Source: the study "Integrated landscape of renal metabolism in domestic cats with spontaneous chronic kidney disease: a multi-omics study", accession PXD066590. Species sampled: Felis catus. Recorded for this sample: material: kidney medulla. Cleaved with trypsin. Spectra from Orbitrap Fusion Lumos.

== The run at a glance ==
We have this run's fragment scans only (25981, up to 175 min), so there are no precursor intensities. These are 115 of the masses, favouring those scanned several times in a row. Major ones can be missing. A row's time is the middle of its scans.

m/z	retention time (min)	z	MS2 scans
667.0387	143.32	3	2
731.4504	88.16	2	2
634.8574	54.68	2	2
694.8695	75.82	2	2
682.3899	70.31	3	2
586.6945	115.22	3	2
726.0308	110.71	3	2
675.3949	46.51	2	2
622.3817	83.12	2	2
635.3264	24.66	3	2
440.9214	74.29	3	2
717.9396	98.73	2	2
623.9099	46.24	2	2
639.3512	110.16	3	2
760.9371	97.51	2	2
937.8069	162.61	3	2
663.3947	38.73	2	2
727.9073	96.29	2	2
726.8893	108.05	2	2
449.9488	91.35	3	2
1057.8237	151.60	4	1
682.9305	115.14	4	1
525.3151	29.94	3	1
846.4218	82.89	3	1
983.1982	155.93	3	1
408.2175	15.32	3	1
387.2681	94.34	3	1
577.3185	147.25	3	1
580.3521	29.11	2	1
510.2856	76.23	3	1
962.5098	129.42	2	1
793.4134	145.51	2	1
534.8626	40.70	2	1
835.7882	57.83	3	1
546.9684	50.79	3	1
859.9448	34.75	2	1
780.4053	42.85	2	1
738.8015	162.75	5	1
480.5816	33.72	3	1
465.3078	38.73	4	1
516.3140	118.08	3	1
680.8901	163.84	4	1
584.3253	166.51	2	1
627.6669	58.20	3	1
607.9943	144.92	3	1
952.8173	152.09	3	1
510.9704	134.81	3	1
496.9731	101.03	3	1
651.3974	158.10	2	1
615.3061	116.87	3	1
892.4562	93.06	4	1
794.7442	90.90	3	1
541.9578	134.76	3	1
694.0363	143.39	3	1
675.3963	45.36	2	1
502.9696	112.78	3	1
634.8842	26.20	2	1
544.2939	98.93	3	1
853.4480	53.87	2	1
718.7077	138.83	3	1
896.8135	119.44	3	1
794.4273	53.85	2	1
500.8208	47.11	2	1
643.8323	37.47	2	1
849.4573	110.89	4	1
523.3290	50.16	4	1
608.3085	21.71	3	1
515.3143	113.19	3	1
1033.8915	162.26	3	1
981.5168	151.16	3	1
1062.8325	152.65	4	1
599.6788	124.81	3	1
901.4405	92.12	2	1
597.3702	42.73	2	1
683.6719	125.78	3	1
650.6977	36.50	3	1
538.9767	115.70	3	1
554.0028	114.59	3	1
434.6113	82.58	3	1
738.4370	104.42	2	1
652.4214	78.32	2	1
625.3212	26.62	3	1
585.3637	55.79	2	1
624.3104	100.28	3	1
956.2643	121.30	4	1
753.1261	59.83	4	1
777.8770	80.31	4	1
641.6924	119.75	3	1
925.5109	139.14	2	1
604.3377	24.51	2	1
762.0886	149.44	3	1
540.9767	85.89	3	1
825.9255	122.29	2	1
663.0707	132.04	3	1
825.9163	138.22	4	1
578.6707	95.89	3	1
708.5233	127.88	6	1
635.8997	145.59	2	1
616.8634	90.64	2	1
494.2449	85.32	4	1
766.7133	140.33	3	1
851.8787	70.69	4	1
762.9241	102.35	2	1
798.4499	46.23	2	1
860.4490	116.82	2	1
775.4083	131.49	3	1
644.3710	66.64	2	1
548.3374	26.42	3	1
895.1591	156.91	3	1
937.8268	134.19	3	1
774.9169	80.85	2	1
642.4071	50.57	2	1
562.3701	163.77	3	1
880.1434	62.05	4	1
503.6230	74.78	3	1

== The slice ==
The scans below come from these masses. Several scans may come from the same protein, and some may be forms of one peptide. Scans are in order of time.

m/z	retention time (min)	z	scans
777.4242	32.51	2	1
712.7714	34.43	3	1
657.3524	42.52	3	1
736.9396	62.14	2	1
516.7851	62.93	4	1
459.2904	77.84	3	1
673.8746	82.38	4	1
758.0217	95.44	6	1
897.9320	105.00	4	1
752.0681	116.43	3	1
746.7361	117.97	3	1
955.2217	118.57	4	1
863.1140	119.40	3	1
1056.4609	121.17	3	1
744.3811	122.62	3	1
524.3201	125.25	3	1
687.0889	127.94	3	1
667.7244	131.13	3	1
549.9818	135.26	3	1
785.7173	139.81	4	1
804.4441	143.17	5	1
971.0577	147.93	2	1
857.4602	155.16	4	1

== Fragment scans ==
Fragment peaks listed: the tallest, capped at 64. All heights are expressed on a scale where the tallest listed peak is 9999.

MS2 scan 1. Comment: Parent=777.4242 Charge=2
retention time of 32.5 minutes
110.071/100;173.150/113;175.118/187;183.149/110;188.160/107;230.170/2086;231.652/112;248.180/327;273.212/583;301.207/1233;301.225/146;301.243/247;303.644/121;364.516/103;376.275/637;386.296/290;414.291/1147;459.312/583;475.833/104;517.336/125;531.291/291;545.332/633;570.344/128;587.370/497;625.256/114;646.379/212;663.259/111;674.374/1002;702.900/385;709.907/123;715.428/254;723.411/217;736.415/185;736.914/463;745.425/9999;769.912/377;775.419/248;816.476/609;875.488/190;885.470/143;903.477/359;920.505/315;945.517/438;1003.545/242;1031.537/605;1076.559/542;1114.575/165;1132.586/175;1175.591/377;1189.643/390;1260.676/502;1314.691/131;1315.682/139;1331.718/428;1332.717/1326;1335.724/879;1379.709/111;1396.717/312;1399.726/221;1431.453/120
Ions assigned:
* 745.43 = p-64^2+
* 230.17 = tag ion
* 301.21 = b1
* 414.29 = b2
* 674.37 = b4
* 376.28 = y1
* 545.33 = b3
* 816.48 = y5-64
* 1031.54 = b7
* 459.31 = y2-64
* 273.21 = a1
* 1076.56 = y7-64
* 587.37 = y3-64
* 945.52 = y6-64
* 1189.64 = y8-64
* 903.48 = b6
* 386.30 = a2
* 715.43 = y4-64
* 775.42 = b5
* 1003.55 = a7
* 646.38 = a4
* 875.49 = a6
* 1114.58 = b8-64
* 885.47 = b6-18
* 517.34 = a3
Putative peptide: [TMT6plex]-ALMETQQM[Oxidation]K[TMT6plex]
ID confidence: confident
Runners-up: none in contention

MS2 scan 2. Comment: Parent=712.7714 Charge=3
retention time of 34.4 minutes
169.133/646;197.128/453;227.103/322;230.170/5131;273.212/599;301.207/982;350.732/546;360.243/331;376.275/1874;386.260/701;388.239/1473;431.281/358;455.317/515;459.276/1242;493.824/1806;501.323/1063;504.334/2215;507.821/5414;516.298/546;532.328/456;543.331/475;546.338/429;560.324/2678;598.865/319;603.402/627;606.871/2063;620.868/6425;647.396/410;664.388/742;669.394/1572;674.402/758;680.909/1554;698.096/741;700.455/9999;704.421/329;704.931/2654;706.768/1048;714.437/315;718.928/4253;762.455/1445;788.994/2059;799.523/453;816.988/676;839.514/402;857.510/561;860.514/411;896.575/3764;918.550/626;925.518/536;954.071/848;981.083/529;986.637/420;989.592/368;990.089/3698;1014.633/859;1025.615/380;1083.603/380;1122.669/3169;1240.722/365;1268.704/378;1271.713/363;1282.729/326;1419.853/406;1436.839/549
Ions assigned:
* 700.46 = y4
* 620.87 = b8^2+
* 507.82 = b6^2+
* 230.17 = tag ion
* 718.93 = b10^2+
* 896.58 = y6
* 1122.67 = y8
* 560.32 = b4
* 504.33 = y2
* 788.99 = y10^2+
* 376.28 = y1
* 669.39 = b9^2+
* 388.24 = b2
* 459.28 = b3
* 706.77 = p-18^3+
* 301.21 = b1
* 1014.63 = b6
* 816.99 = b12^2+
* 169.13 = internal PV-28
* 603.40 = y3
* 918.55 = y13^2+
* 273.21 = a1
* 1436.84 = b10
* 350.73 = y4^2+
* 455.32 = internal PK[TMT6plex]
* 532.33 = a4
* 799.52 = y5
* 197.13 = internal PV
* 986.64 = a6
* 839.51 = y11^2+
* 1025.62 = y7
* 1240.72 = b8
* 431.28 = a3
* 360.24 = a2
* 227.10 = internal PE
Putative peptide: [TMT6plex]-ASATPK[TMT6plex]PEPVPVQK[TMT6plex]
ID confidence: confident
Runners-up: none in contention
Likely also present: [TMT6plex]-SAIYPTSTK[TMT6plex] [z=2] - b3 501.32, b4 664.39, y5 762.46, y6 925.52

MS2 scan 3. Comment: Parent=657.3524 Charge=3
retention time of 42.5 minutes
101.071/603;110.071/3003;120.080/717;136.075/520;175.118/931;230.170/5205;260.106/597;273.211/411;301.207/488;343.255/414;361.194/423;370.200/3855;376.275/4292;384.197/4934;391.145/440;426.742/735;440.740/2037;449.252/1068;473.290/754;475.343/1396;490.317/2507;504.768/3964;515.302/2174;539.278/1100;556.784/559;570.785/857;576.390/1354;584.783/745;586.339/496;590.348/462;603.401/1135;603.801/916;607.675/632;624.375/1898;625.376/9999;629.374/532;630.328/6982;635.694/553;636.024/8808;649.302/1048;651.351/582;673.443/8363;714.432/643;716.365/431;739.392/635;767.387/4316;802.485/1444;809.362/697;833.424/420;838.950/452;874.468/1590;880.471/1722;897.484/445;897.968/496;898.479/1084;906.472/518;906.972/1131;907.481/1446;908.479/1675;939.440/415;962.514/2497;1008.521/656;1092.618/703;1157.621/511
Ions assigned:
* 673.44 = y4
* 630.33 = b4
* 230.17 = tag ion
* 384.20 = b5^2+
* 767.39 = b5
* 376.28 = y1
* 504.77 = b7^2+
* 110.07 = imm. H
* 962.51 = y6
* 515.30 = b3
* 440.74 = b6^2+
* 880.47 = b6
* 802.49 = y5
* 475.34 = y2
* 576.39 = y3
* 649.30 = b9^2+
* 584.78 = b8^2+
* 1008.52 = b7
* 739.39 = a5
* 101.07 = imm. Q
* 651.35 = p-18^3+
* 343.26 = b1
Putative peptide: [TMT6plex]-LGDDHLQC[Carbamidomethyl]EPTVK[TMT6plex]
ID confidence: confident
Runners-up: none in contention

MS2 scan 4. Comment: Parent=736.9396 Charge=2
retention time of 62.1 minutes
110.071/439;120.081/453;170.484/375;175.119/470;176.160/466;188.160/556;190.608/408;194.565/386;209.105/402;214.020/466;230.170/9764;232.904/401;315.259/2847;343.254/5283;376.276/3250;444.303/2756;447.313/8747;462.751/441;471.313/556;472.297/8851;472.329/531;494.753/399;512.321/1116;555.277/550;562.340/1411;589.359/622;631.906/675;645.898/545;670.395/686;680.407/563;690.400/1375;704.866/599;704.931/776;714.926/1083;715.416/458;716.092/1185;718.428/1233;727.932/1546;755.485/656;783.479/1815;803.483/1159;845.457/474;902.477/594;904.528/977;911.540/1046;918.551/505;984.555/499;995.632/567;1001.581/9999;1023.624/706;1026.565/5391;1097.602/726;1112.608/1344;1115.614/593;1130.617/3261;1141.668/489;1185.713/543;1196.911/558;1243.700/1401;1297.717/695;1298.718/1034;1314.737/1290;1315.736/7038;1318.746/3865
Ions assigned:
* 1001.58 = y7
* 230.17 = tag ion
* 472.30 = b2
* 447.31 = y2
* 1026.57 = b7
* 343.25 = b1
* 1130.62 = y8
* 376.28 = y1
* 315.26 = a1
* 444.30 = a2
* 783.48 = b5
* 727.93 = p-18^2+
* 562.34 = y3
* 690.40 = y4
* 1112.61 = y8-18
* 803.48 = y5
* 911.54 = b6
* 904.53 = y6
* 1097.60 = b8
* 670.40 = b4
* 755.49 = a5
* 555.28 = internal PTLQD
* 984.56 = y7-17
Putative peptide: [TMT6plex]-LEPTLQDAK[TMT6plex]
ID confidence: confident
Runners-up: none in contention

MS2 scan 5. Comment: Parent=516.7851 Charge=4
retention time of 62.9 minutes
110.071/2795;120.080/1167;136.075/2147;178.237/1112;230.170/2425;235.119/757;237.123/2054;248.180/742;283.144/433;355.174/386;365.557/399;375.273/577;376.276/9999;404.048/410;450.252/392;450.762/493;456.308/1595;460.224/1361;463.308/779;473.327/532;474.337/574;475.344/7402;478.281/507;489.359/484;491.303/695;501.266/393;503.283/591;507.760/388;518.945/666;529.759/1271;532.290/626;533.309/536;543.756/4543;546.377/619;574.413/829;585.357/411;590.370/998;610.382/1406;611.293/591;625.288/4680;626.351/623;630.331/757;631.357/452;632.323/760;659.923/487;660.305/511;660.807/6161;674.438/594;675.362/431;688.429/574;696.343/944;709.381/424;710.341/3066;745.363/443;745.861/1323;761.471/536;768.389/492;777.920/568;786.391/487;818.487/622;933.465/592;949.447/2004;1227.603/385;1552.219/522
Ions assigned:
* 376.28 = y1
* 475.34 = y2
* 660.81 = b9^2+
* 625.29 = b8^2+
* 543.76 = b7^2+
* 710.34 = b10^2+
* 110.07 = imm. H
* 230.17 = tag ion
* 136.08 = imm. Y
* 460.22 = b2
* 745.86 = b11^2+
* 574.41 = y3
* 503.28 = y11^3+
* 786.39 = b5
* 631.36 = y9-17^2+
Putative peptide: [TMT6plex]-DN[Deamidated]PQTHYYAVAVVK[TMT6plex]
ID confidence: confident
Runners-up: none in contention

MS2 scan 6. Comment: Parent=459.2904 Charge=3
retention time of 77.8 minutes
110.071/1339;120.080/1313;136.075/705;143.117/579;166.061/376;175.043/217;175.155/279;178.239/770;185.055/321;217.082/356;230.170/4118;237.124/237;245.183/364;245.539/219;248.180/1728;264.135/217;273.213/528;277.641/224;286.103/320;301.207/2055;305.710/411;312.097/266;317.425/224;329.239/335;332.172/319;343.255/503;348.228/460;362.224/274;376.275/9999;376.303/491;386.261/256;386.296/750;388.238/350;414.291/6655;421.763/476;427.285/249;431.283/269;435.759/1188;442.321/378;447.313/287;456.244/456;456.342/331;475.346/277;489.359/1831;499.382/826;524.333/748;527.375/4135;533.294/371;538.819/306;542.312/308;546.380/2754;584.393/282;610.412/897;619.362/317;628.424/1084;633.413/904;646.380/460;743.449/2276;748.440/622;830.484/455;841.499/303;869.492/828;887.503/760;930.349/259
Ions assigned:
* 376.28 = y1
* 414.29 = b2
* 527.38 = b3
* 230.17 = tag ion
* 546.38 = y3
* 743.45 = b5
* 301.21 = b1
* 489.36 = y2
* 628.42 = b4
* 633.41 = y4
* 610.41 = b4-18
* 869.49 = b7-18
* 499.38 = a3
* 887.50 = b7
* 386.30 = a2
* 748.44 = y5
* 273.21 = a1
* 830.48 = b6
* 245.18 = y2^2+
* 217.08 = internal TD
Putative peptide: [TMT6plex]-ALITDSGLK[TMT6plex]
ID confidence: confident
Runners-up: none in contention

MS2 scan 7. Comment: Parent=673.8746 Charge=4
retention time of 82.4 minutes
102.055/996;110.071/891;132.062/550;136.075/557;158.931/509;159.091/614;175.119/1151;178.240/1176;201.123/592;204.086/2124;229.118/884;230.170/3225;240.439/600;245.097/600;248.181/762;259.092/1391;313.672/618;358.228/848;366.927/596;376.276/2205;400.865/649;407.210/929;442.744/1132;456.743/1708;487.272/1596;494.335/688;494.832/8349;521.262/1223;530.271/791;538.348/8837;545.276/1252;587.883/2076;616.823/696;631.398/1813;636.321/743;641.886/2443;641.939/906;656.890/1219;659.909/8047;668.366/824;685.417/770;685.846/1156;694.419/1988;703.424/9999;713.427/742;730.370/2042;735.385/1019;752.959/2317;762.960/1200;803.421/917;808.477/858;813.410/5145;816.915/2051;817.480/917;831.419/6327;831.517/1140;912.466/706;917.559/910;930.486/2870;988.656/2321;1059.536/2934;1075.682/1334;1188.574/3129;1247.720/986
Ions assigned:
* 703.42 = y10^2+
* 538.35 = y6^2+
* 494.83 = y5^2+
* 659.91 = y9^2+
* 831.42 = b5
* 813.41 = b5-18
* 230.17 = tag ion
* 1188.57 = b8
* 1059.54 = b7
* 930.49 = b6
* 988.66 = y5
* 752.96 = y11^2+
* 376.28 = y1
* 587.88 = y7^2+
* 730.37 = b4
* 694.42 = y10-18^2+
* 631.40 = y8^2+
* 487.27 = b2
* 259.09 = internal EE
* 1075.68 = y6
* 102.06 = imm. E
* 803.42 = a5
* 817.48 = y12^2+
* 229.12 = internal VE
* 808.48 = y12-18^2+
* 358.23 = b1
* 159.09 = imm. W
* 201.12 = internal TV
Putative peptide: [TMT6plex]-QEWGTVEEVSGSVSPGTK[TMT6plex]K[TMT6plex]
ID confidence: confident
Runners-up: none in contention

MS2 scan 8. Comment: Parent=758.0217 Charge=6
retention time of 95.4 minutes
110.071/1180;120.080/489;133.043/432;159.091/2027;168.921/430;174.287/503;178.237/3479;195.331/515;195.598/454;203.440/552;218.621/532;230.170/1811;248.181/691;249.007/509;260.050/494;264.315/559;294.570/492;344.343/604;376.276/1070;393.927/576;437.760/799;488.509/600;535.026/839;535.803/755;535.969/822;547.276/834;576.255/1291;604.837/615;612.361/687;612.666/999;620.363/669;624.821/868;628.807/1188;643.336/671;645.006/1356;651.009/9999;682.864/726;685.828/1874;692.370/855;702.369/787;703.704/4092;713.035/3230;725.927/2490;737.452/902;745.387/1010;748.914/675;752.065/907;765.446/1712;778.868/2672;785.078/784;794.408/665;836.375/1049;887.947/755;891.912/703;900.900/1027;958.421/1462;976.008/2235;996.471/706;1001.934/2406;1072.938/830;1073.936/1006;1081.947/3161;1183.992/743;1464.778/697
Ions assigned:
* 651.01 = b13^3+
* 713.04 = b14^3+
* 1081.95 = y15^2+
* 778.87 = y10^2+
* 1001.93 = y14^2+
* 976.01 = b13^2+
* 159.09 = imm. W
* 685.83 = y9^2+
* 230.17 = tag ion
* 765.45 = b5
* 958.42 = y13^2+
* 576.26 = y5
* 628.81 = y8^2+
* 110.07 = imm. H
* 836.38 = y11^2+
* 900.90 = y12^2+
* 745.39 = b15^3+
* 612.67 = b12^3+
* 737.45 = a5
* 624.82 = b9^2+
* 547.28 = y7^2+
* 1072.94 = y15-18^2+
* 535.97 = b10^3+
* 535.80 = b8-18^2+
* 794.41 = b16^3+
* 120.08 = imm. F
* 133.04 = imm. C(cam)
Putative peptide: [TMT6plex]-IVEGHHSVC[Carbamidomethyl]K[TMT6plex]ETDWPFC[Carbamidomethyl]SDEDWNYK[TMT6plex]C[Carbamidomethyl]PSGC[Carbamidomethyl]R
ID confidence: confident
Runners-up: none in contention

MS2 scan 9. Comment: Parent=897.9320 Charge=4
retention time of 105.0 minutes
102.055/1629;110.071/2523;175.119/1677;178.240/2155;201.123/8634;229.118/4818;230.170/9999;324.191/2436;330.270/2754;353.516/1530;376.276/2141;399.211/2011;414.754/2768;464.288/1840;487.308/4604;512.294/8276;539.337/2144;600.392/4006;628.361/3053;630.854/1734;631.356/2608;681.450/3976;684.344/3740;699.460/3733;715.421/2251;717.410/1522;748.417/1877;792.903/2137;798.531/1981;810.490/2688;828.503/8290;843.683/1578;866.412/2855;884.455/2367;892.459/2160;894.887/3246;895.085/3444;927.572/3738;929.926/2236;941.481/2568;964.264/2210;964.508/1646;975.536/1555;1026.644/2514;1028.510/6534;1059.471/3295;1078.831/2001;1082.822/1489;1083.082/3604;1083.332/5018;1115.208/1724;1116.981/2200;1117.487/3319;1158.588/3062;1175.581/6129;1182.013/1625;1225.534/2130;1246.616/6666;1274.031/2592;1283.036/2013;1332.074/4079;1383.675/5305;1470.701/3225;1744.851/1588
Ions assigned:
* 230.17 = tag ion
* 201.12 = a2
* 828.50 = b5
* 512.29 = y4
* 1246.62 = y12
* 1028.51 = y10
* 1175.58 = y11
* 1383.68 = y13
* 229.12 = b2
* 487.31 = internal K[TMT6plex]E
* 600.39 = internal IK[TMT6plex]E
* 681.45 = b4-18
* 684.34 = y6
* 927.57 = b6
* 699.46 = b4
* 1117.49 = y21^2+ M+1
* 1059.47 = y20^2+
* 1470.70 = y14
* 414.75 = b5^2+
* 810.49 = b5-18
* 941.48 = y9
* 110.07 = imm. H
* 1026.64 = b7
* 324.19 = b3-18
* 884.46 = y8
* 929.93 = y17^2+
* 1116.98 = y21^2+
* 399.21 = y3
* 464.29 = b6^2+
* 175.12 = y1
* 102.06 = a1
Putative peptide: EVIK[TMT6plex]EVVNSEDGSDC[Carbamidomethyl]DLSHAFSGSLGDLHSR
ID confidence: confident
Runners-up: none in contention

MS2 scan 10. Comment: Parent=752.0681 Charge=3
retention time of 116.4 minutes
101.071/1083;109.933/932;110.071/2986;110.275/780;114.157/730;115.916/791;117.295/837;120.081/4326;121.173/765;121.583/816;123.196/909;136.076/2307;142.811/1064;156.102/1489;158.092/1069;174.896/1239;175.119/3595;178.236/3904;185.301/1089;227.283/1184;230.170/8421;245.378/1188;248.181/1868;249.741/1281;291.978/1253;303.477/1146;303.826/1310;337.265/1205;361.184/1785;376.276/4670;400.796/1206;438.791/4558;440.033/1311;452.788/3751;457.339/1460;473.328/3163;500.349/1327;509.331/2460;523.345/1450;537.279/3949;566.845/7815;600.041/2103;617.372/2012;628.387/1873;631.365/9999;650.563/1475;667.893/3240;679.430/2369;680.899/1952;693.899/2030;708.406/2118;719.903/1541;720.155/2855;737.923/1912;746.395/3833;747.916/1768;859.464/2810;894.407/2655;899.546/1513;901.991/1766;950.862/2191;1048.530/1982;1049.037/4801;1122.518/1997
Ions assigned:
* 631.37 = b7^2+
* 230.17 = tag ion
* 566.85 = b6^2+
* 120.08 = imm. F
* 537.28 = y4
* 746.40 = p-17^3+
* 452.79 = b4^2+
* 175.12 = y1
* 859.46 = b11^2+
* 894.41 = y7
* 509.33 = b5^2+
* 1122.52 = y9
* 680.90 = b8^2+
* 737.92 = b9^2+
* 101.07 = imm. Q
* 158.09 = y1-17
Putative peptide: [TMT6plex]-M[Oxidation]K[TMT6plex]GLIDEVNQDFTNR
ID confidence: confident
Runners-up: none in contention

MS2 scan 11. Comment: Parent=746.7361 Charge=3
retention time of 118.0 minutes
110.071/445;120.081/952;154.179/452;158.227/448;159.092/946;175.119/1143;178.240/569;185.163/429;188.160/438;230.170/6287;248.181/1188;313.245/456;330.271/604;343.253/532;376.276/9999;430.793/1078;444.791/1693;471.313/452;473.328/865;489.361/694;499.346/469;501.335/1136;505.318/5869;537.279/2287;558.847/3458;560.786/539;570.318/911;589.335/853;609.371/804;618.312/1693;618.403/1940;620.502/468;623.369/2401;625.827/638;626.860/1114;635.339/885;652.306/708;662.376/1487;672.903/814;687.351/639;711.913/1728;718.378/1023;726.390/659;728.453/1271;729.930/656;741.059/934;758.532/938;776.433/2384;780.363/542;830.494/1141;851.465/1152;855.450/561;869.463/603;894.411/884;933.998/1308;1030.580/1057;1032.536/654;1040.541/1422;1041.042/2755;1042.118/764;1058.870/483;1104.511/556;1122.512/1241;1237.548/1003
Relative to scan 10, this peptide measures about 16.00 Da lighter. Shared peaks include that scan's y1, y4, y7 and y9. Moved by the same mass, divided by the ion's charge: that scan's b4^2+ to 444.79, b5^2+ to 501.34, b6^2+ to 558.85, b7^2+ to 623.37, b8^2+ to 672.90.
Ions assigned:
* 230.17 = tag ion
* 558.85 = b6^2+
* 623.37 = b7^2+
* 537.28 = y4
* 444.79 = b4^2+
* 1122.51 = y9
* 851.47 = b11^2+
* 175.12 = y1
* 501.34 = b5^2+
* 1237.55 = y10
* 120.08 = imm. F
* 741.06 = p-17^3+
* 894.41 = y7
* 672.90 = b8^2+
* 652.31 = y5
* 729.93 = b9^2+
* 1032.54 = b14^2+
* 1104.51 = y9-18
* 780.36 = y6
Putative peptide: [TMT6plex]-MK[TMT6plex]GLIDEVNQDFTNR
ID confidence: confident
Runners-up: none in contention

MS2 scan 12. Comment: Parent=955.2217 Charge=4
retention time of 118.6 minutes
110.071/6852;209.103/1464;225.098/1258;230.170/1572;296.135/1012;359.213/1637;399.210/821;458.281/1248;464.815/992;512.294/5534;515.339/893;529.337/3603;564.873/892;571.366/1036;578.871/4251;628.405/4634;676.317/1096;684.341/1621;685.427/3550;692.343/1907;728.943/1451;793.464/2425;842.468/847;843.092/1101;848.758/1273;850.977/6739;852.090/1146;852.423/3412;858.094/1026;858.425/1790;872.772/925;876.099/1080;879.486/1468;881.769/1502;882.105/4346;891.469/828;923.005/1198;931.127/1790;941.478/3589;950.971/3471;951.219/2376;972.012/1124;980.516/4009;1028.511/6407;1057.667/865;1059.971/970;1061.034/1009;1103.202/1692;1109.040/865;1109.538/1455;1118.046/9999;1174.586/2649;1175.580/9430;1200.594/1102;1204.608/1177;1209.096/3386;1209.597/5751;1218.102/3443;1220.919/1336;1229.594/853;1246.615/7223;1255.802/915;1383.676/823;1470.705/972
Relative to scan 9, the neutral mass is about 229.16 Da heavier. Shared peaks include scan 9's y4, y6, y9, y10, y11, y12, y13 and y14. Shifted by that mass, divided by the ion's charge: scan 9's b2 to 458.28, b5 to 1057.67, b5^2+ to 529.34, b6^2+ to 578.87, b7 to 1255.80.
Ions assigned:
* 1118.05 = b16^2+
* 1175.58 = y11
* 1246.62 = y12
* 110.07 = imm. H
* 850.98 = b11^2+
* 1028.51 = y10
* 1209.60 = b18-17^2+
* 512.29 = y4
* 628.41 = b7^2+
* 882.11 = b20^3+ M+1
* 578.87 = b6^2+
* 980.52 = b14^2+
* 529.34 = b5^2+
* 941.48 = y9
* 685.43 = b8^2+
* 950.97 = p-17^4+
* 1218.10 = b18^2+
* 1209.10 = b18-18^2+
* 1174.59 = b17^2+
* 793.46 = b10^2+
* 951.22 = p-17^4+ M+1
* 692.34 = y13^2+
* 858.43 = b19^3+ M+1
* 359.21 = b1
* 684.34 = y6
* 230.17 = tag ion
* 881.77 = b20^3+
* 879.49 = b12^2+
* 209.10 = internal HA
* 1109.54 = b16-17^2+
* 728.94 = b9^2+
* 225.10 = internal SH
* 458.28 = b2
* 923.01 = b13^2+
* 972.01 = b14-17^2+
* 571.37 = b3
* 858.09 = b19^3+
* 296.14 = internal SHA
* 464.82 = b4^2+
* 1470.71 = y14
* 1255.80 = b7
* 1057.67 = b5
* 1109.04 = b16-18^2+
* 1229.59 = y12-17
* 842.47 = b11-17^2+
* 1383.68 = y13
* 399.21 = y3
Putative peptide: [TMT6plex]-EVIK[TMT6plex]EVVNSEDGSDC[Carbamidomethyl]DLSHAFSGSLGDLHSR
ID confidence: confident
Runners-up: none in contention

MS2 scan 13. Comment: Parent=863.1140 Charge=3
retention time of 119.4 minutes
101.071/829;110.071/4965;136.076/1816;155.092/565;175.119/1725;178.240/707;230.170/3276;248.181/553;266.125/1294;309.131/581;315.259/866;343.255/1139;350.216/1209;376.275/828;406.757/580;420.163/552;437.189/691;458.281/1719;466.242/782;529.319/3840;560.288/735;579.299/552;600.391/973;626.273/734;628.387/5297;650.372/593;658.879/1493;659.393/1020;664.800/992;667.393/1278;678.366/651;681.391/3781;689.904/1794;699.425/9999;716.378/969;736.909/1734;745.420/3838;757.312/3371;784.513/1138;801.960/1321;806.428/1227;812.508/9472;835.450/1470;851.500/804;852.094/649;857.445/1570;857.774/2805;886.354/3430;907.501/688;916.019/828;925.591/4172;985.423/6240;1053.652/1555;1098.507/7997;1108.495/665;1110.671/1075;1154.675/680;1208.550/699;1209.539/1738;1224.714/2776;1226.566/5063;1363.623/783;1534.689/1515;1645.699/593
Ions assigned:
* 699.43 = b5
* 812.51 = b6
* 1098.51 = y8
* 985.42 = y7
* 628.39 = b4
* 1226.57 = y9
* 110.07 = imm. H
* 925.59 = b7
* 529.32 = b3
* 745.42 = b12^2+
* 681.39 = b11^2+
* 886.35 = y6
* 757.31 = y5
* 230.17 = tag ion
* 857.77 = p-17^3+ M+1
* 1224.71 = b10
* 136.08 = imm. Y
* 1209.54 = y9-17
* 736.91 = b12-17^2+
* 175.12 = y1
* 857.45 = p-17^3+
* 1053.65 = b8
* 1534.69 = y12
* 801.96 = b13^2+
* 266.13 = internal HQ
* 343.26 = b1
* 784.51 = a6
* 1110.67 = b9
* 600.39 = a4
* 315.26 = a1
* 101.07 = imm. Q
* 916.02 = b15^2+
* 851.50 = b14^2+
* 1363.62 = y10
* 466.24 = y3
* 626.27 = y4
* 1208.55 = y9-18
* 437.19 = internal QGNH
* 907.50 = b15-17^2+
* 309.13 = internal GNH
Putative peptide: [TMT6plex]-LGEVALLQGNHQIVEMC[Carbamidomethyl]YQR
ID confidence: confident
Runners-up: none in contention

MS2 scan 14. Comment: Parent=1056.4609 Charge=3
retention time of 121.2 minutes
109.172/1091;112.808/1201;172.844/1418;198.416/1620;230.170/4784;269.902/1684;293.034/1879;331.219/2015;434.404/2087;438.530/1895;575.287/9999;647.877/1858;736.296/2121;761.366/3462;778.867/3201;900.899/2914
Ions assigned:
* 575.29 = b3
* 230.17 = tag ion
* 761.37 = b4
* 778.87 = y10^2+
* 900.90 = y12^2+
* 331.22 = a1
Putative peptide: [TMT6plex]-ETDWPFC[Carbamidomethyl]SDEDWNYK[TMT6plex]C[Carbamidomethyl]PSGC[Carbamidomethyl]R
ID confidence: probable
Runners-up: none in contention

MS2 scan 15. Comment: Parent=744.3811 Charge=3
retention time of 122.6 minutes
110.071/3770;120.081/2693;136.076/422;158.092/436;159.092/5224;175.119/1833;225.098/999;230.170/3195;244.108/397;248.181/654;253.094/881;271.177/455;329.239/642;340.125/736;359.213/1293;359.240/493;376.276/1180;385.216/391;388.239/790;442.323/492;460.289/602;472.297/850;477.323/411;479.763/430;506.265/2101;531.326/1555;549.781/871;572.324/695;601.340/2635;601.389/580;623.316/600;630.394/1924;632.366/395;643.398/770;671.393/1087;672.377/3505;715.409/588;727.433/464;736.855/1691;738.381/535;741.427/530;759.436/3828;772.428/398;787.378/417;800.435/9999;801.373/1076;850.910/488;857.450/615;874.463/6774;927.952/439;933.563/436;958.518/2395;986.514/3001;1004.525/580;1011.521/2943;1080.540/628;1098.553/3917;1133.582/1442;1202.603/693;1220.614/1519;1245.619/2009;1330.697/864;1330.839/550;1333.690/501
Ions assigned:
* 800.44 = b6
* 874.46 = y8
* 159.09 = imm. W
* 1098.55 = y10
* 759.44 = y7
* 110.07 = imm. H
* 672.38 = b4
* 230.17 = tag ion
* 986.51 = b7
* 1011.52 = y9
* 120.08 = imm. F
* 601.34 = b3
* 958.52 = a7
* 506.27 = y9^2+
* 1245.62 = y11
* 630.39 = y6
* 175.12 = y1
* 736.86 = b11^2+
* 531.33 = y5
* 1220.61 = b9
* 1133.58 = b8
* 359.21 = b1
* 801.37 = b12^2+
* 225.10 = internal SH
* 253.09 = internal HD
* 549.78 = y10^2+
* 472.30 = b2
* 340.13 = internal SHD
* 1202.60 = b9-18
* 1080.54 = y10-18
* 460.29 = y4
* 623.32 = y11^2+
* 738.38 = p-18^3+
* 741.43 = y7-18
* 359.24 = y3
* 850.91 = b13^2+
* 271.18 = y2-17
* 927.95 = b15-18^2+
* 158.09 = y1-17
* 244.11 = internal GW
Putative peptide: [TMT6plex]-ELEAAGWFSHDEVATALR
ID confidence: confident
Runners-up: none in contention

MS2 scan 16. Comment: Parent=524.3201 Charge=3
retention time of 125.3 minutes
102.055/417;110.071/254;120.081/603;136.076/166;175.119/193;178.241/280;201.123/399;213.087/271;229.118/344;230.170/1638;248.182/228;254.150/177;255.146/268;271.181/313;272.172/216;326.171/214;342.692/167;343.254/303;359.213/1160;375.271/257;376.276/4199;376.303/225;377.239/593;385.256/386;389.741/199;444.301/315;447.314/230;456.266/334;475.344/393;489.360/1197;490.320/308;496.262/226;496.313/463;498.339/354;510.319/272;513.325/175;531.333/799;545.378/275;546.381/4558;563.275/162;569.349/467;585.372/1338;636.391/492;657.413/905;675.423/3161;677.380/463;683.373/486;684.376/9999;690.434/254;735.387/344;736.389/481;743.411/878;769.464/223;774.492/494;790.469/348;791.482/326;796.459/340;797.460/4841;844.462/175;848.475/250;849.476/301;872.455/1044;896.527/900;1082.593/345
Ions assigned:
* 684.38 = b4
* 797.46 = b5
* 546.38 = y3
* 376.28 = y1
* 675.42 = y4
* 230.17 = tag ion
* 489.36 = y2
* 359.21 = b1
* 657.41 = y4-18
* 896.53 = b6
* 774.49 = y5
* 569.35 = b3
* 102.06 = imm. E
* 201.12 = internal ID-28
* 1082.59 = b8
* 229.12 = internal ID
* 456.27 = b2
* 769.46 = a5
* 326.17 = internal PID
Putative peptide: [TMT6plex]-EPIDIVEGIK[TMT6plex]
ID confidence: confident
Runners-up: none in contention

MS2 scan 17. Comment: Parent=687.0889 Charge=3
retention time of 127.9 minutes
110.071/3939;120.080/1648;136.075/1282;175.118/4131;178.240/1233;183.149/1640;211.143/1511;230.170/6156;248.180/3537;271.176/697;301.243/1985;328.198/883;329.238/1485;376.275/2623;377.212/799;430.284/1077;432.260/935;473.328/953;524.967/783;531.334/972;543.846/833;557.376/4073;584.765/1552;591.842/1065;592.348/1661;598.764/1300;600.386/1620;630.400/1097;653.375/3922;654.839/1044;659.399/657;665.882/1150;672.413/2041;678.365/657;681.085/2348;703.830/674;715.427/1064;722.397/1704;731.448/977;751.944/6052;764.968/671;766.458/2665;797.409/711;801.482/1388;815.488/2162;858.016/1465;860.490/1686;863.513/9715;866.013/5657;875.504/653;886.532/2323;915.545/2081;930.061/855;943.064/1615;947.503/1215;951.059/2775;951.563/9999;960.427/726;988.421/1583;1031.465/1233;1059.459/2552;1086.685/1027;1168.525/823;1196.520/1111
Ions assigned:
* 230.17 = tag ion
* 751.94 = b10^2+
* 866.01 = y14^2+
* 175.12 = y1
* 557.38 = y5
* 681.09 = p-18^3+
* 886.53 = b13^2+
* 815.49 = y13^2+
* 301.24 = a1
* 860.49 = b6
* 600.39 = y9^2+
* 943.06 = b14^2+
* 329.24 = b1
* 858.02 = b12^2+
* 801.48 = b11^2+
* 630.40 = b4
* 430.28 = b2
* 715.43 = y11^2+
* 1086.69 = y8
* 731.45 = b5
* 531.33 = b3
* 328.20 = y3-17
* 543.85 = y8^2+
* 271.18 = y2-17
* 764.97 = y12^2+
Putative peptide: [TMT6plex]-VTTVTEIGK[TMT6plex]DVIGLR
ID confidence: confident
Runners-up: none in contention

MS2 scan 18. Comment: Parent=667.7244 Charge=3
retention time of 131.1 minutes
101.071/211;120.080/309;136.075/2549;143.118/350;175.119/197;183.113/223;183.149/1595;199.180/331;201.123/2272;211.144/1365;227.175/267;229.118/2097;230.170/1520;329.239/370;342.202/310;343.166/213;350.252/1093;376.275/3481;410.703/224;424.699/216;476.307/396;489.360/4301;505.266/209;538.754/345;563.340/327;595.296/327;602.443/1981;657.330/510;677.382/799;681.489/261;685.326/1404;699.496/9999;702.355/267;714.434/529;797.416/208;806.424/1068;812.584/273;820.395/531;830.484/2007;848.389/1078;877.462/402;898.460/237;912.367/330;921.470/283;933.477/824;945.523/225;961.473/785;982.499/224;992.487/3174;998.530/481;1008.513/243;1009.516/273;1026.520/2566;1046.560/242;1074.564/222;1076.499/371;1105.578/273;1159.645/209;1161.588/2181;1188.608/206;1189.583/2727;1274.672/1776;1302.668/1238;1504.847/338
Ions assigned:
* 699.50 = y4
* 489.36 = y2
* 376.28 = y1
* 1189.58 = b10
* 1026.52 = b9
* 136.08 = imm. Y
* 201.12 = a2
* 1161.59 = a10
* 229.12 = b2
* 830.48 = y12^2+
* 602.44 = y3
* 1274.67 = a11
* 183.15 = internal LP-28
* 230.17 = tag ion
* 685.33 = internal PSRDTQ
* 211.14 = internal LP
* 1302.67 = b11
* 350.25 = y4^2+
* 998.53 = a9
* 199.18 = internal LL-28
* 595.30 = b10^2+
* 342.20 = b3
* 812.58 = y5
* 1009.52 = b9-18 M+1
* 227.18 = internal LL
* 681.49 = y4-18
* 1008.51 = b9-18
* 898.46 = b8
* 101.07 = imm. Q
* 797.42 = b7
Putative peptide: DLLPSRDTQYLPLLK[TMT6plex]
ID confidence: confident
Runners-up: none in contention

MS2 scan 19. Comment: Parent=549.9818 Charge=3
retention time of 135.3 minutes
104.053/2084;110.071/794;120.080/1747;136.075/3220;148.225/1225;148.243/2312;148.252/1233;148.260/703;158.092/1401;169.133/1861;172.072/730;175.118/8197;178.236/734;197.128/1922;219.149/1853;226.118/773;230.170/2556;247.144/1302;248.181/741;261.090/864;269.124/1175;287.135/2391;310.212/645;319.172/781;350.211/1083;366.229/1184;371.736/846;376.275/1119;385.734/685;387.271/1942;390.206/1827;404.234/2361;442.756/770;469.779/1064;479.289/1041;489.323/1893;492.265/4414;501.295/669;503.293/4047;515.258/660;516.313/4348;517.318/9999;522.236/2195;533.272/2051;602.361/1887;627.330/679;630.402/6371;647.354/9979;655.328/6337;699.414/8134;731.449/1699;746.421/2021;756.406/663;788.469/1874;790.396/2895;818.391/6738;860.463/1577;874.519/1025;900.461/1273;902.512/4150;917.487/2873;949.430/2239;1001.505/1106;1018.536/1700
Ions assigned:
* 517.32 = b3
* 647.35 = y5
* 175.12 = y1
* 630.40 = b4
* 516.31 = y4
* 902.51 = b7
* 917.49 = y8
* 230.17 = tag ion
* 404.23 = b2
* 104.05 = imm. M
* 746.42 = y6
* 387.27 = y3
* 489.32 = a3
* 788.47 = b6
* 1018.54 = y9
* 731.45 = b5
* 860.46 = y7
* 158.09 = y1-17
* 900.46 = y8-17
* 1001.51 = y9-17
* 874.52 = a7
* 261.09 = internal ME
* 172.07 = internal GN
Putative peptide: [TMT6plex]-SSLLTGNVMELVR
ID confidence: confident
Runners-up: none in contention

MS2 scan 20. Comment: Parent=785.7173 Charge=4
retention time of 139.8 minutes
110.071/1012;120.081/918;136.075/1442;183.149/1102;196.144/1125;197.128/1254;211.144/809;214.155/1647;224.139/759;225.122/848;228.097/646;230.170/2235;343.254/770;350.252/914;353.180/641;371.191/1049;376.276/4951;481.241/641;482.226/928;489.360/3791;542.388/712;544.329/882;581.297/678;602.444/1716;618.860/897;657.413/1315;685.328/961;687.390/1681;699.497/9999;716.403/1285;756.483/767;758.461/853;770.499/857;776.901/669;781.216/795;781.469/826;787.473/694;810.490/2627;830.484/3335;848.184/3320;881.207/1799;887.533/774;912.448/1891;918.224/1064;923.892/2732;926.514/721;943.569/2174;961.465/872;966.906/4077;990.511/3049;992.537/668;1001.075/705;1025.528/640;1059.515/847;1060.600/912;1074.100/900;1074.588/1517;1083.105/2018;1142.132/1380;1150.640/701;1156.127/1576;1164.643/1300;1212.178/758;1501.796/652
Relative to scan 18, the neutral mass is about 1138.69 Da heavier. Recurring here: that scan's y1, y2, y3, y4, y4^2+ and y12^2+. Moved by the same mass, divided by the ion's charge: scan 18's b10^2+ to 1164.64 (b18^2+ here).
Ions assigned:
* 699.50 = y4
* 376.28 = y1
* 966.91 = y21^3+
* 489.36 = y2
* 830.48 = y12^2+
* 848.18 = y18^3+
* 923.89 = y20^3+
* 810.49 = y17^3+
* 230.17 = tag ion
* 943.57 = y14^2+
* 1083.11 = b17^2+
* 881.21 = y19^3+
* 602.44 = y3
* 214.16 = a2
* 1156.13 = b18-17^2+
* 1074.59 = b17-17^2+
* 136.08 = imm. Y
* 657.41 = internal IAK[TMT6plex]D
* 1164.64 = b18^2+
* 183.15 = internal LP-28
* 371.19 = b3
* 685.33 = internal PSRDTQ
* 482.23 = b4-17
* 350.25 = y4^2+
* 1074.10 = b17-18^2+
* 618.86 = b9-18^2+
* 544.33 = internal AK[TMT6plex]D
* 225.12 = b2-17
* 781.47 = p-18^4+ M+1
* 211.14 = internal LP
* 781.22 = p-18^4+
* 224.14 = b2-18
* 1212.18 = b19-18^2+
* 542.39 = internal IAK[TMT6plex]
* 1001.08 = y15^2+
* 581.30 = b5-17
* 481.24 = b4-18
* 353.18 = b3-18
Putative peptide: QLEQVIAK[TMT6plex]DLLPSRDTQYLPLLK[TMT6plex]
ID confidence: confident
Runners-up: none in contention

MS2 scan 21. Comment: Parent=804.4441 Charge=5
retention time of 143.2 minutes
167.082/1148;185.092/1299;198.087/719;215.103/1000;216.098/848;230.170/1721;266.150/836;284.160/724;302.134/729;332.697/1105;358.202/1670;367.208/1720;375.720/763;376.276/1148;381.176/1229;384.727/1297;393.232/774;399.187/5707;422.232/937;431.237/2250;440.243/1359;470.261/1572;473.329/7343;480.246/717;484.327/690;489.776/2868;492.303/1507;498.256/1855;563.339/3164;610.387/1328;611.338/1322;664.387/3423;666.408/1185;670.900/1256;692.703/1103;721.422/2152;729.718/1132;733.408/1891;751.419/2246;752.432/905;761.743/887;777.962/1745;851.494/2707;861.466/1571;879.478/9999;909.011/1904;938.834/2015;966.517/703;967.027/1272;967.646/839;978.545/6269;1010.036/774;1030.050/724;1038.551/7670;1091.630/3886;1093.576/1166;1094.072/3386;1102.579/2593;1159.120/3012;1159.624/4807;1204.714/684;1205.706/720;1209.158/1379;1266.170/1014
Ions assigned:
* 879.48 = b6
* 1038.55 = y14^2+
* 473.33 = y2
* 978.55 = b7
* 399.19 = internal PSVD
* 1159.62 = y16^2+ M+1
* 1091.63 = b8
* 664.39 = b4
* 1094.07 = y15-17^2+
* 563.34 = b3
* 1159.12 = y16^2+
* 851.49 = y10^2+
* 1102.58 = y15^2+
* 751.42 = b5
* 721.42 = y8^2+
* 938.83 = y21^3+
* 909.01 = y11^2+
* 733.41 = b5-18
* 498.26 = internal PSVDV
* 777.96 = y9^2+
* 230.17 = tag ion
* 861.47 = b6-18
* 492.30 = b2
* 610.39 = y3
* 611.34 = internal PSVDVL
* 185.09 = internal PS
* 967.03 = y12^2+ M+1
* 670.90 = y7^2+
* 1093.58 = y15-18^2+
* 167.08 = internal PS-18
* 376.28 = y1
* 692.70 = y14^3+
* 1266.17 = y18^2+
* 215.10 = internal VD
* 216.10 = internal SQ
* 967.65 = y4
* 266.15 = internal PSV-18
* 393.23 = b1
* 1010.04 = y13^2+
* 302.13 = internal SVD
* 284.16 = internal PSV
* 198.09 = internal SQ-18
* 966.52 = y12^2+
* 484.33 = y4^2+
* 1204.71 = b9
Putative peptide: [TMT6plex]-YVATSQVLLPSVDVLQGSDDFLTC[Carbamidomethyl]NVK[TMT6plex]HPK[TMT6plex]
ID confidence: confident
Runners-up: none in contention

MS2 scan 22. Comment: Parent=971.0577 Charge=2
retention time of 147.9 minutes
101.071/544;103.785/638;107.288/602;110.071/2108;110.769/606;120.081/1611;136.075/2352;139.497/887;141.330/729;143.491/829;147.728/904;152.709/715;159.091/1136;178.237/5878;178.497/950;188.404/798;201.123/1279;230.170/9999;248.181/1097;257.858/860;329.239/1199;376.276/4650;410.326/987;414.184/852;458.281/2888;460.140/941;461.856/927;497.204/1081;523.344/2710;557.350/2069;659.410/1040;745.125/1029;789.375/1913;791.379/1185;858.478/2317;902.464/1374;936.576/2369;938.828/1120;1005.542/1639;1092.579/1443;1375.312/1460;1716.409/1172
Ions assigned:
* 230.17 = tag ion
* 376.28 = y1
* 458.28 = b2
* 523.34 = y2
* 936.58 = y6
* 858.48 = b6
* 557.35 = b3
* 1005.54 = b7
* 120.08 = imm. F
* 1092.58 = b8
* 329.24 = b1
Putative peptide: [TMT6plex]-VEVTEAFSVNIFK[TMT6plex]
ID confidence: confident
Runners-up: none in contention

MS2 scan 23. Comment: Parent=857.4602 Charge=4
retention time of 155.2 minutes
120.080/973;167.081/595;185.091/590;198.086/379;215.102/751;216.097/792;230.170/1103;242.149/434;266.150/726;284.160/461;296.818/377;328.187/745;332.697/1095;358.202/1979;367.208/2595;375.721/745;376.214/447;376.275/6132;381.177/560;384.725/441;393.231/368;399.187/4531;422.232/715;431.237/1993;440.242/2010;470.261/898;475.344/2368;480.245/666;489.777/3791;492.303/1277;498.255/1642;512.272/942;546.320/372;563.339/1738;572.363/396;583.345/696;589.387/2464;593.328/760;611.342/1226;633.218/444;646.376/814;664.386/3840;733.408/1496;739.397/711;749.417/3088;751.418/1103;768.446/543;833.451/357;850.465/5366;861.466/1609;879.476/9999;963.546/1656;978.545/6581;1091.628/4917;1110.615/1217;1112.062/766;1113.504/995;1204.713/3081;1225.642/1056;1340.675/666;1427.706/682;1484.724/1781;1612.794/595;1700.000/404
Compared with scan 21, the neutral mass is about 591.37 Da lighter. The peaks in common include that scan's b3, b4, b5, b6, b7, b8, b9 and y1.
Ions assigned:
* 879.48 = b6
* 978.55 = b7
* 376.28 = y1
* 850.47 = y5
* 1091.63 = b8
* 399.19 = internal PSVD
* 664.39 = b4
* 749.42 = y4
* 1204.71 = b9
* 589.39 = y3
* 475.34 = y2
* 1484.72 = y11
* 563.34 = b3
* 963.55 = y6
* 498.26 = internal PSVDV
* 861.47 = b6-18
* 733.41 = b5-18
* 492.30 = b2
* 611.34 = internal PSVDVL
* 1110.62 = y7
* 230.17 = tag ion
* 751.42 = b5
* 1225.64 = y8
* 120.08 = imm. F
* 646.38 = b4-18
* 216.10 = internal SQ
* 1112.06 = y18^2+
* 215.10 = internal VD
* 328.19 = internal DVL
* 266.15 = internal PSV-18
* 1427.71 = y10
* 1340.68 = y9
* 167.08 = internal PS-18
* 1612.79 = y12
* 185.09 = internal PS
* 284.16 = internal PSV
* 242.15 = internal LQ
* 572.36 = y3-17
* 198.09 = internal SQ-18
* 393.23 = b1
Putative peptide: [TMT6plex]-YVATSQVLLPSVDVLQGSDDFLTC[Carbamidomethyl]NVK[TMT6plex]
ID confidence: confident
Runners-up: none in contention

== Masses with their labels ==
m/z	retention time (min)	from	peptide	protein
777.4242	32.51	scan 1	[TMT6plex]-ALMETQQM[Oxidation]K[TMT6plex]	FGA
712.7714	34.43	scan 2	[TMT6plex]-ASATPK[TMT6plex]PEPVPVQK[TMT6plex]	PDLIM5
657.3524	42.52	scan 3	[TMT6plex]-LGDDHLQC[Carbamidomethyl]EPTVK[TMT6plex]	PROC
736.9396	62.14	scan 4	[TMT6plex]-LEPTLQDAK[TMT6plex]	DAO
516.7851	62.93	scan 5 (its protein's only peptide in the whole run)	[TMT6plex]-DN[Deamidated]PQTHYYAVAVVK[TMT6plex]	TF of Bos taurus, a contaminant (rests on one peptide)
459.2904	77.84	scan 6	[TMT6plex]-ALITDSGLK[TMT6plex]	SUCLA2
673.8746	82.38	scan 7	[TMT6plex]-QEWGTVEEVSGSVSPGTK[TMT6plex]K[TMT6plex]	FGA
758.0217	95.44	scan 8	[TMT6plex]-IVEGHHSVC[Carbamidomethyl]K[TMT6plex]ETDWPFC[Carbamidomethyl]SDEDWNYK[TMT6plex]C[Carbamidomethyl]PSGC[Carbamidomethyl]R	FGA
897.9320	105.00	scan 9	EVIK[TMT6plex]EVVNSEDGSDC[Carbamidomethyl]DLSHAFSGSLGDLHSR	FGA
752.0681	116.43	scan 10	[TMT6plex]-M[Oxidation]K[TMT6plex]GLIDEVNQDFTNR	FGA
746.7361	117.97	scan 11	[TMT6plex]-MK[TMT6plex]GLIDEVNQDFTNR	FGA
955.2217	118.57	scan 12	[TMT6plex]-EVIK[TMT6plex]EVVNSEDGSDC[Carbamidomethyl]DLSHAFSGSLGDLHSR	FGA
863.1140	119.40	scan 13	[TMT6plex]-LGEVALLQGNHQIVEMC[Carbamidomethyl]YQR	COPA
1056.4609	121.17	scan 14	[TMT6plex]-ETDWPFC[Carbamidomethyl]SDEDWNYK[TMT6plex]C[Carbamidomethyl]PSGC[Carbamidomethyl]R	FGA
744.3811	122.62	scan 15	[TMT6plex]-ELEAAGWFSHDEVATALR	NUDT13
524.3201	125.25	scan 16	[TMT6plex]-EPIDIVEGIK[TMT6plex]	SUCLA2
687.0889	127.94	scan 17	[TMT6plex]-VTTVTEIGK[TMT6plex]DVIGLR	COPA
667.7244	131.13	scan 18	DLLPSRDTQYLPLLK[TMT6plex]	FGA
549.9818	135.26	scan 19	[TMT6plex]-SSLLTGNVMELVR	FGA
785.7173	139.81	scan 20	QLEQVIAK[TMT6plex]DLLPSRDTQYLPLLK[TMT6plex]	FGA
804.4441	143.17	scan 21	[TMT6plex]-YVATSQVLLPSVDVLQGSDDFLTC[Carbamidomethyl]NVK[TMT6plex]HPK[TMT6plex]	Ig-like domain-containing protein (A0ABI7Y275)
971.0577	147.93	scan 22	[TMT6plex]-VEVTEAFSVNIFK[TMT6plex]	LAMP1
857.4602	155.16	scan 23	[TMT6plex]-YVATSQVLLPSVDVLQGSDDFLTC[Carbamidomethyl]NVK[TMT6plex]	Ig-like domain-containing protein (A0ABI7Y275)

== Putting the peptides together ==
- Scans 1, 7, 8, 9, 10, 11, 12, 14, 18, 19 and 20: 9 peptides of Fibrinogen alpha chain (FGA, A0ABI7Z0H7). These scans cover residues 39-84, 102-114, 203-225, 250-258, 452-470 and 521-551 of its 901 residues.
- Scans 6 and 16: 2 peptides of Succinate--CoA ligase [ADP-forming] subunit beta, mitochondrial (SUCLA2, A0ABI7ZC75). These scans cover residues 210-219 and 422-430 of its 467 residues.
- Scans 13 and 17: 2 peptides of Coatomer subunit alpha (COPA, A0ABI7WVH3). These scans cover residues 686-705 and 1212-1226 of its 1233 residues.
- Scans 21 and 23: 2 peptides of Ig-like domain-containing protein (A0ABI7Y275). These scans cover residues 42-71 of its 256 residues.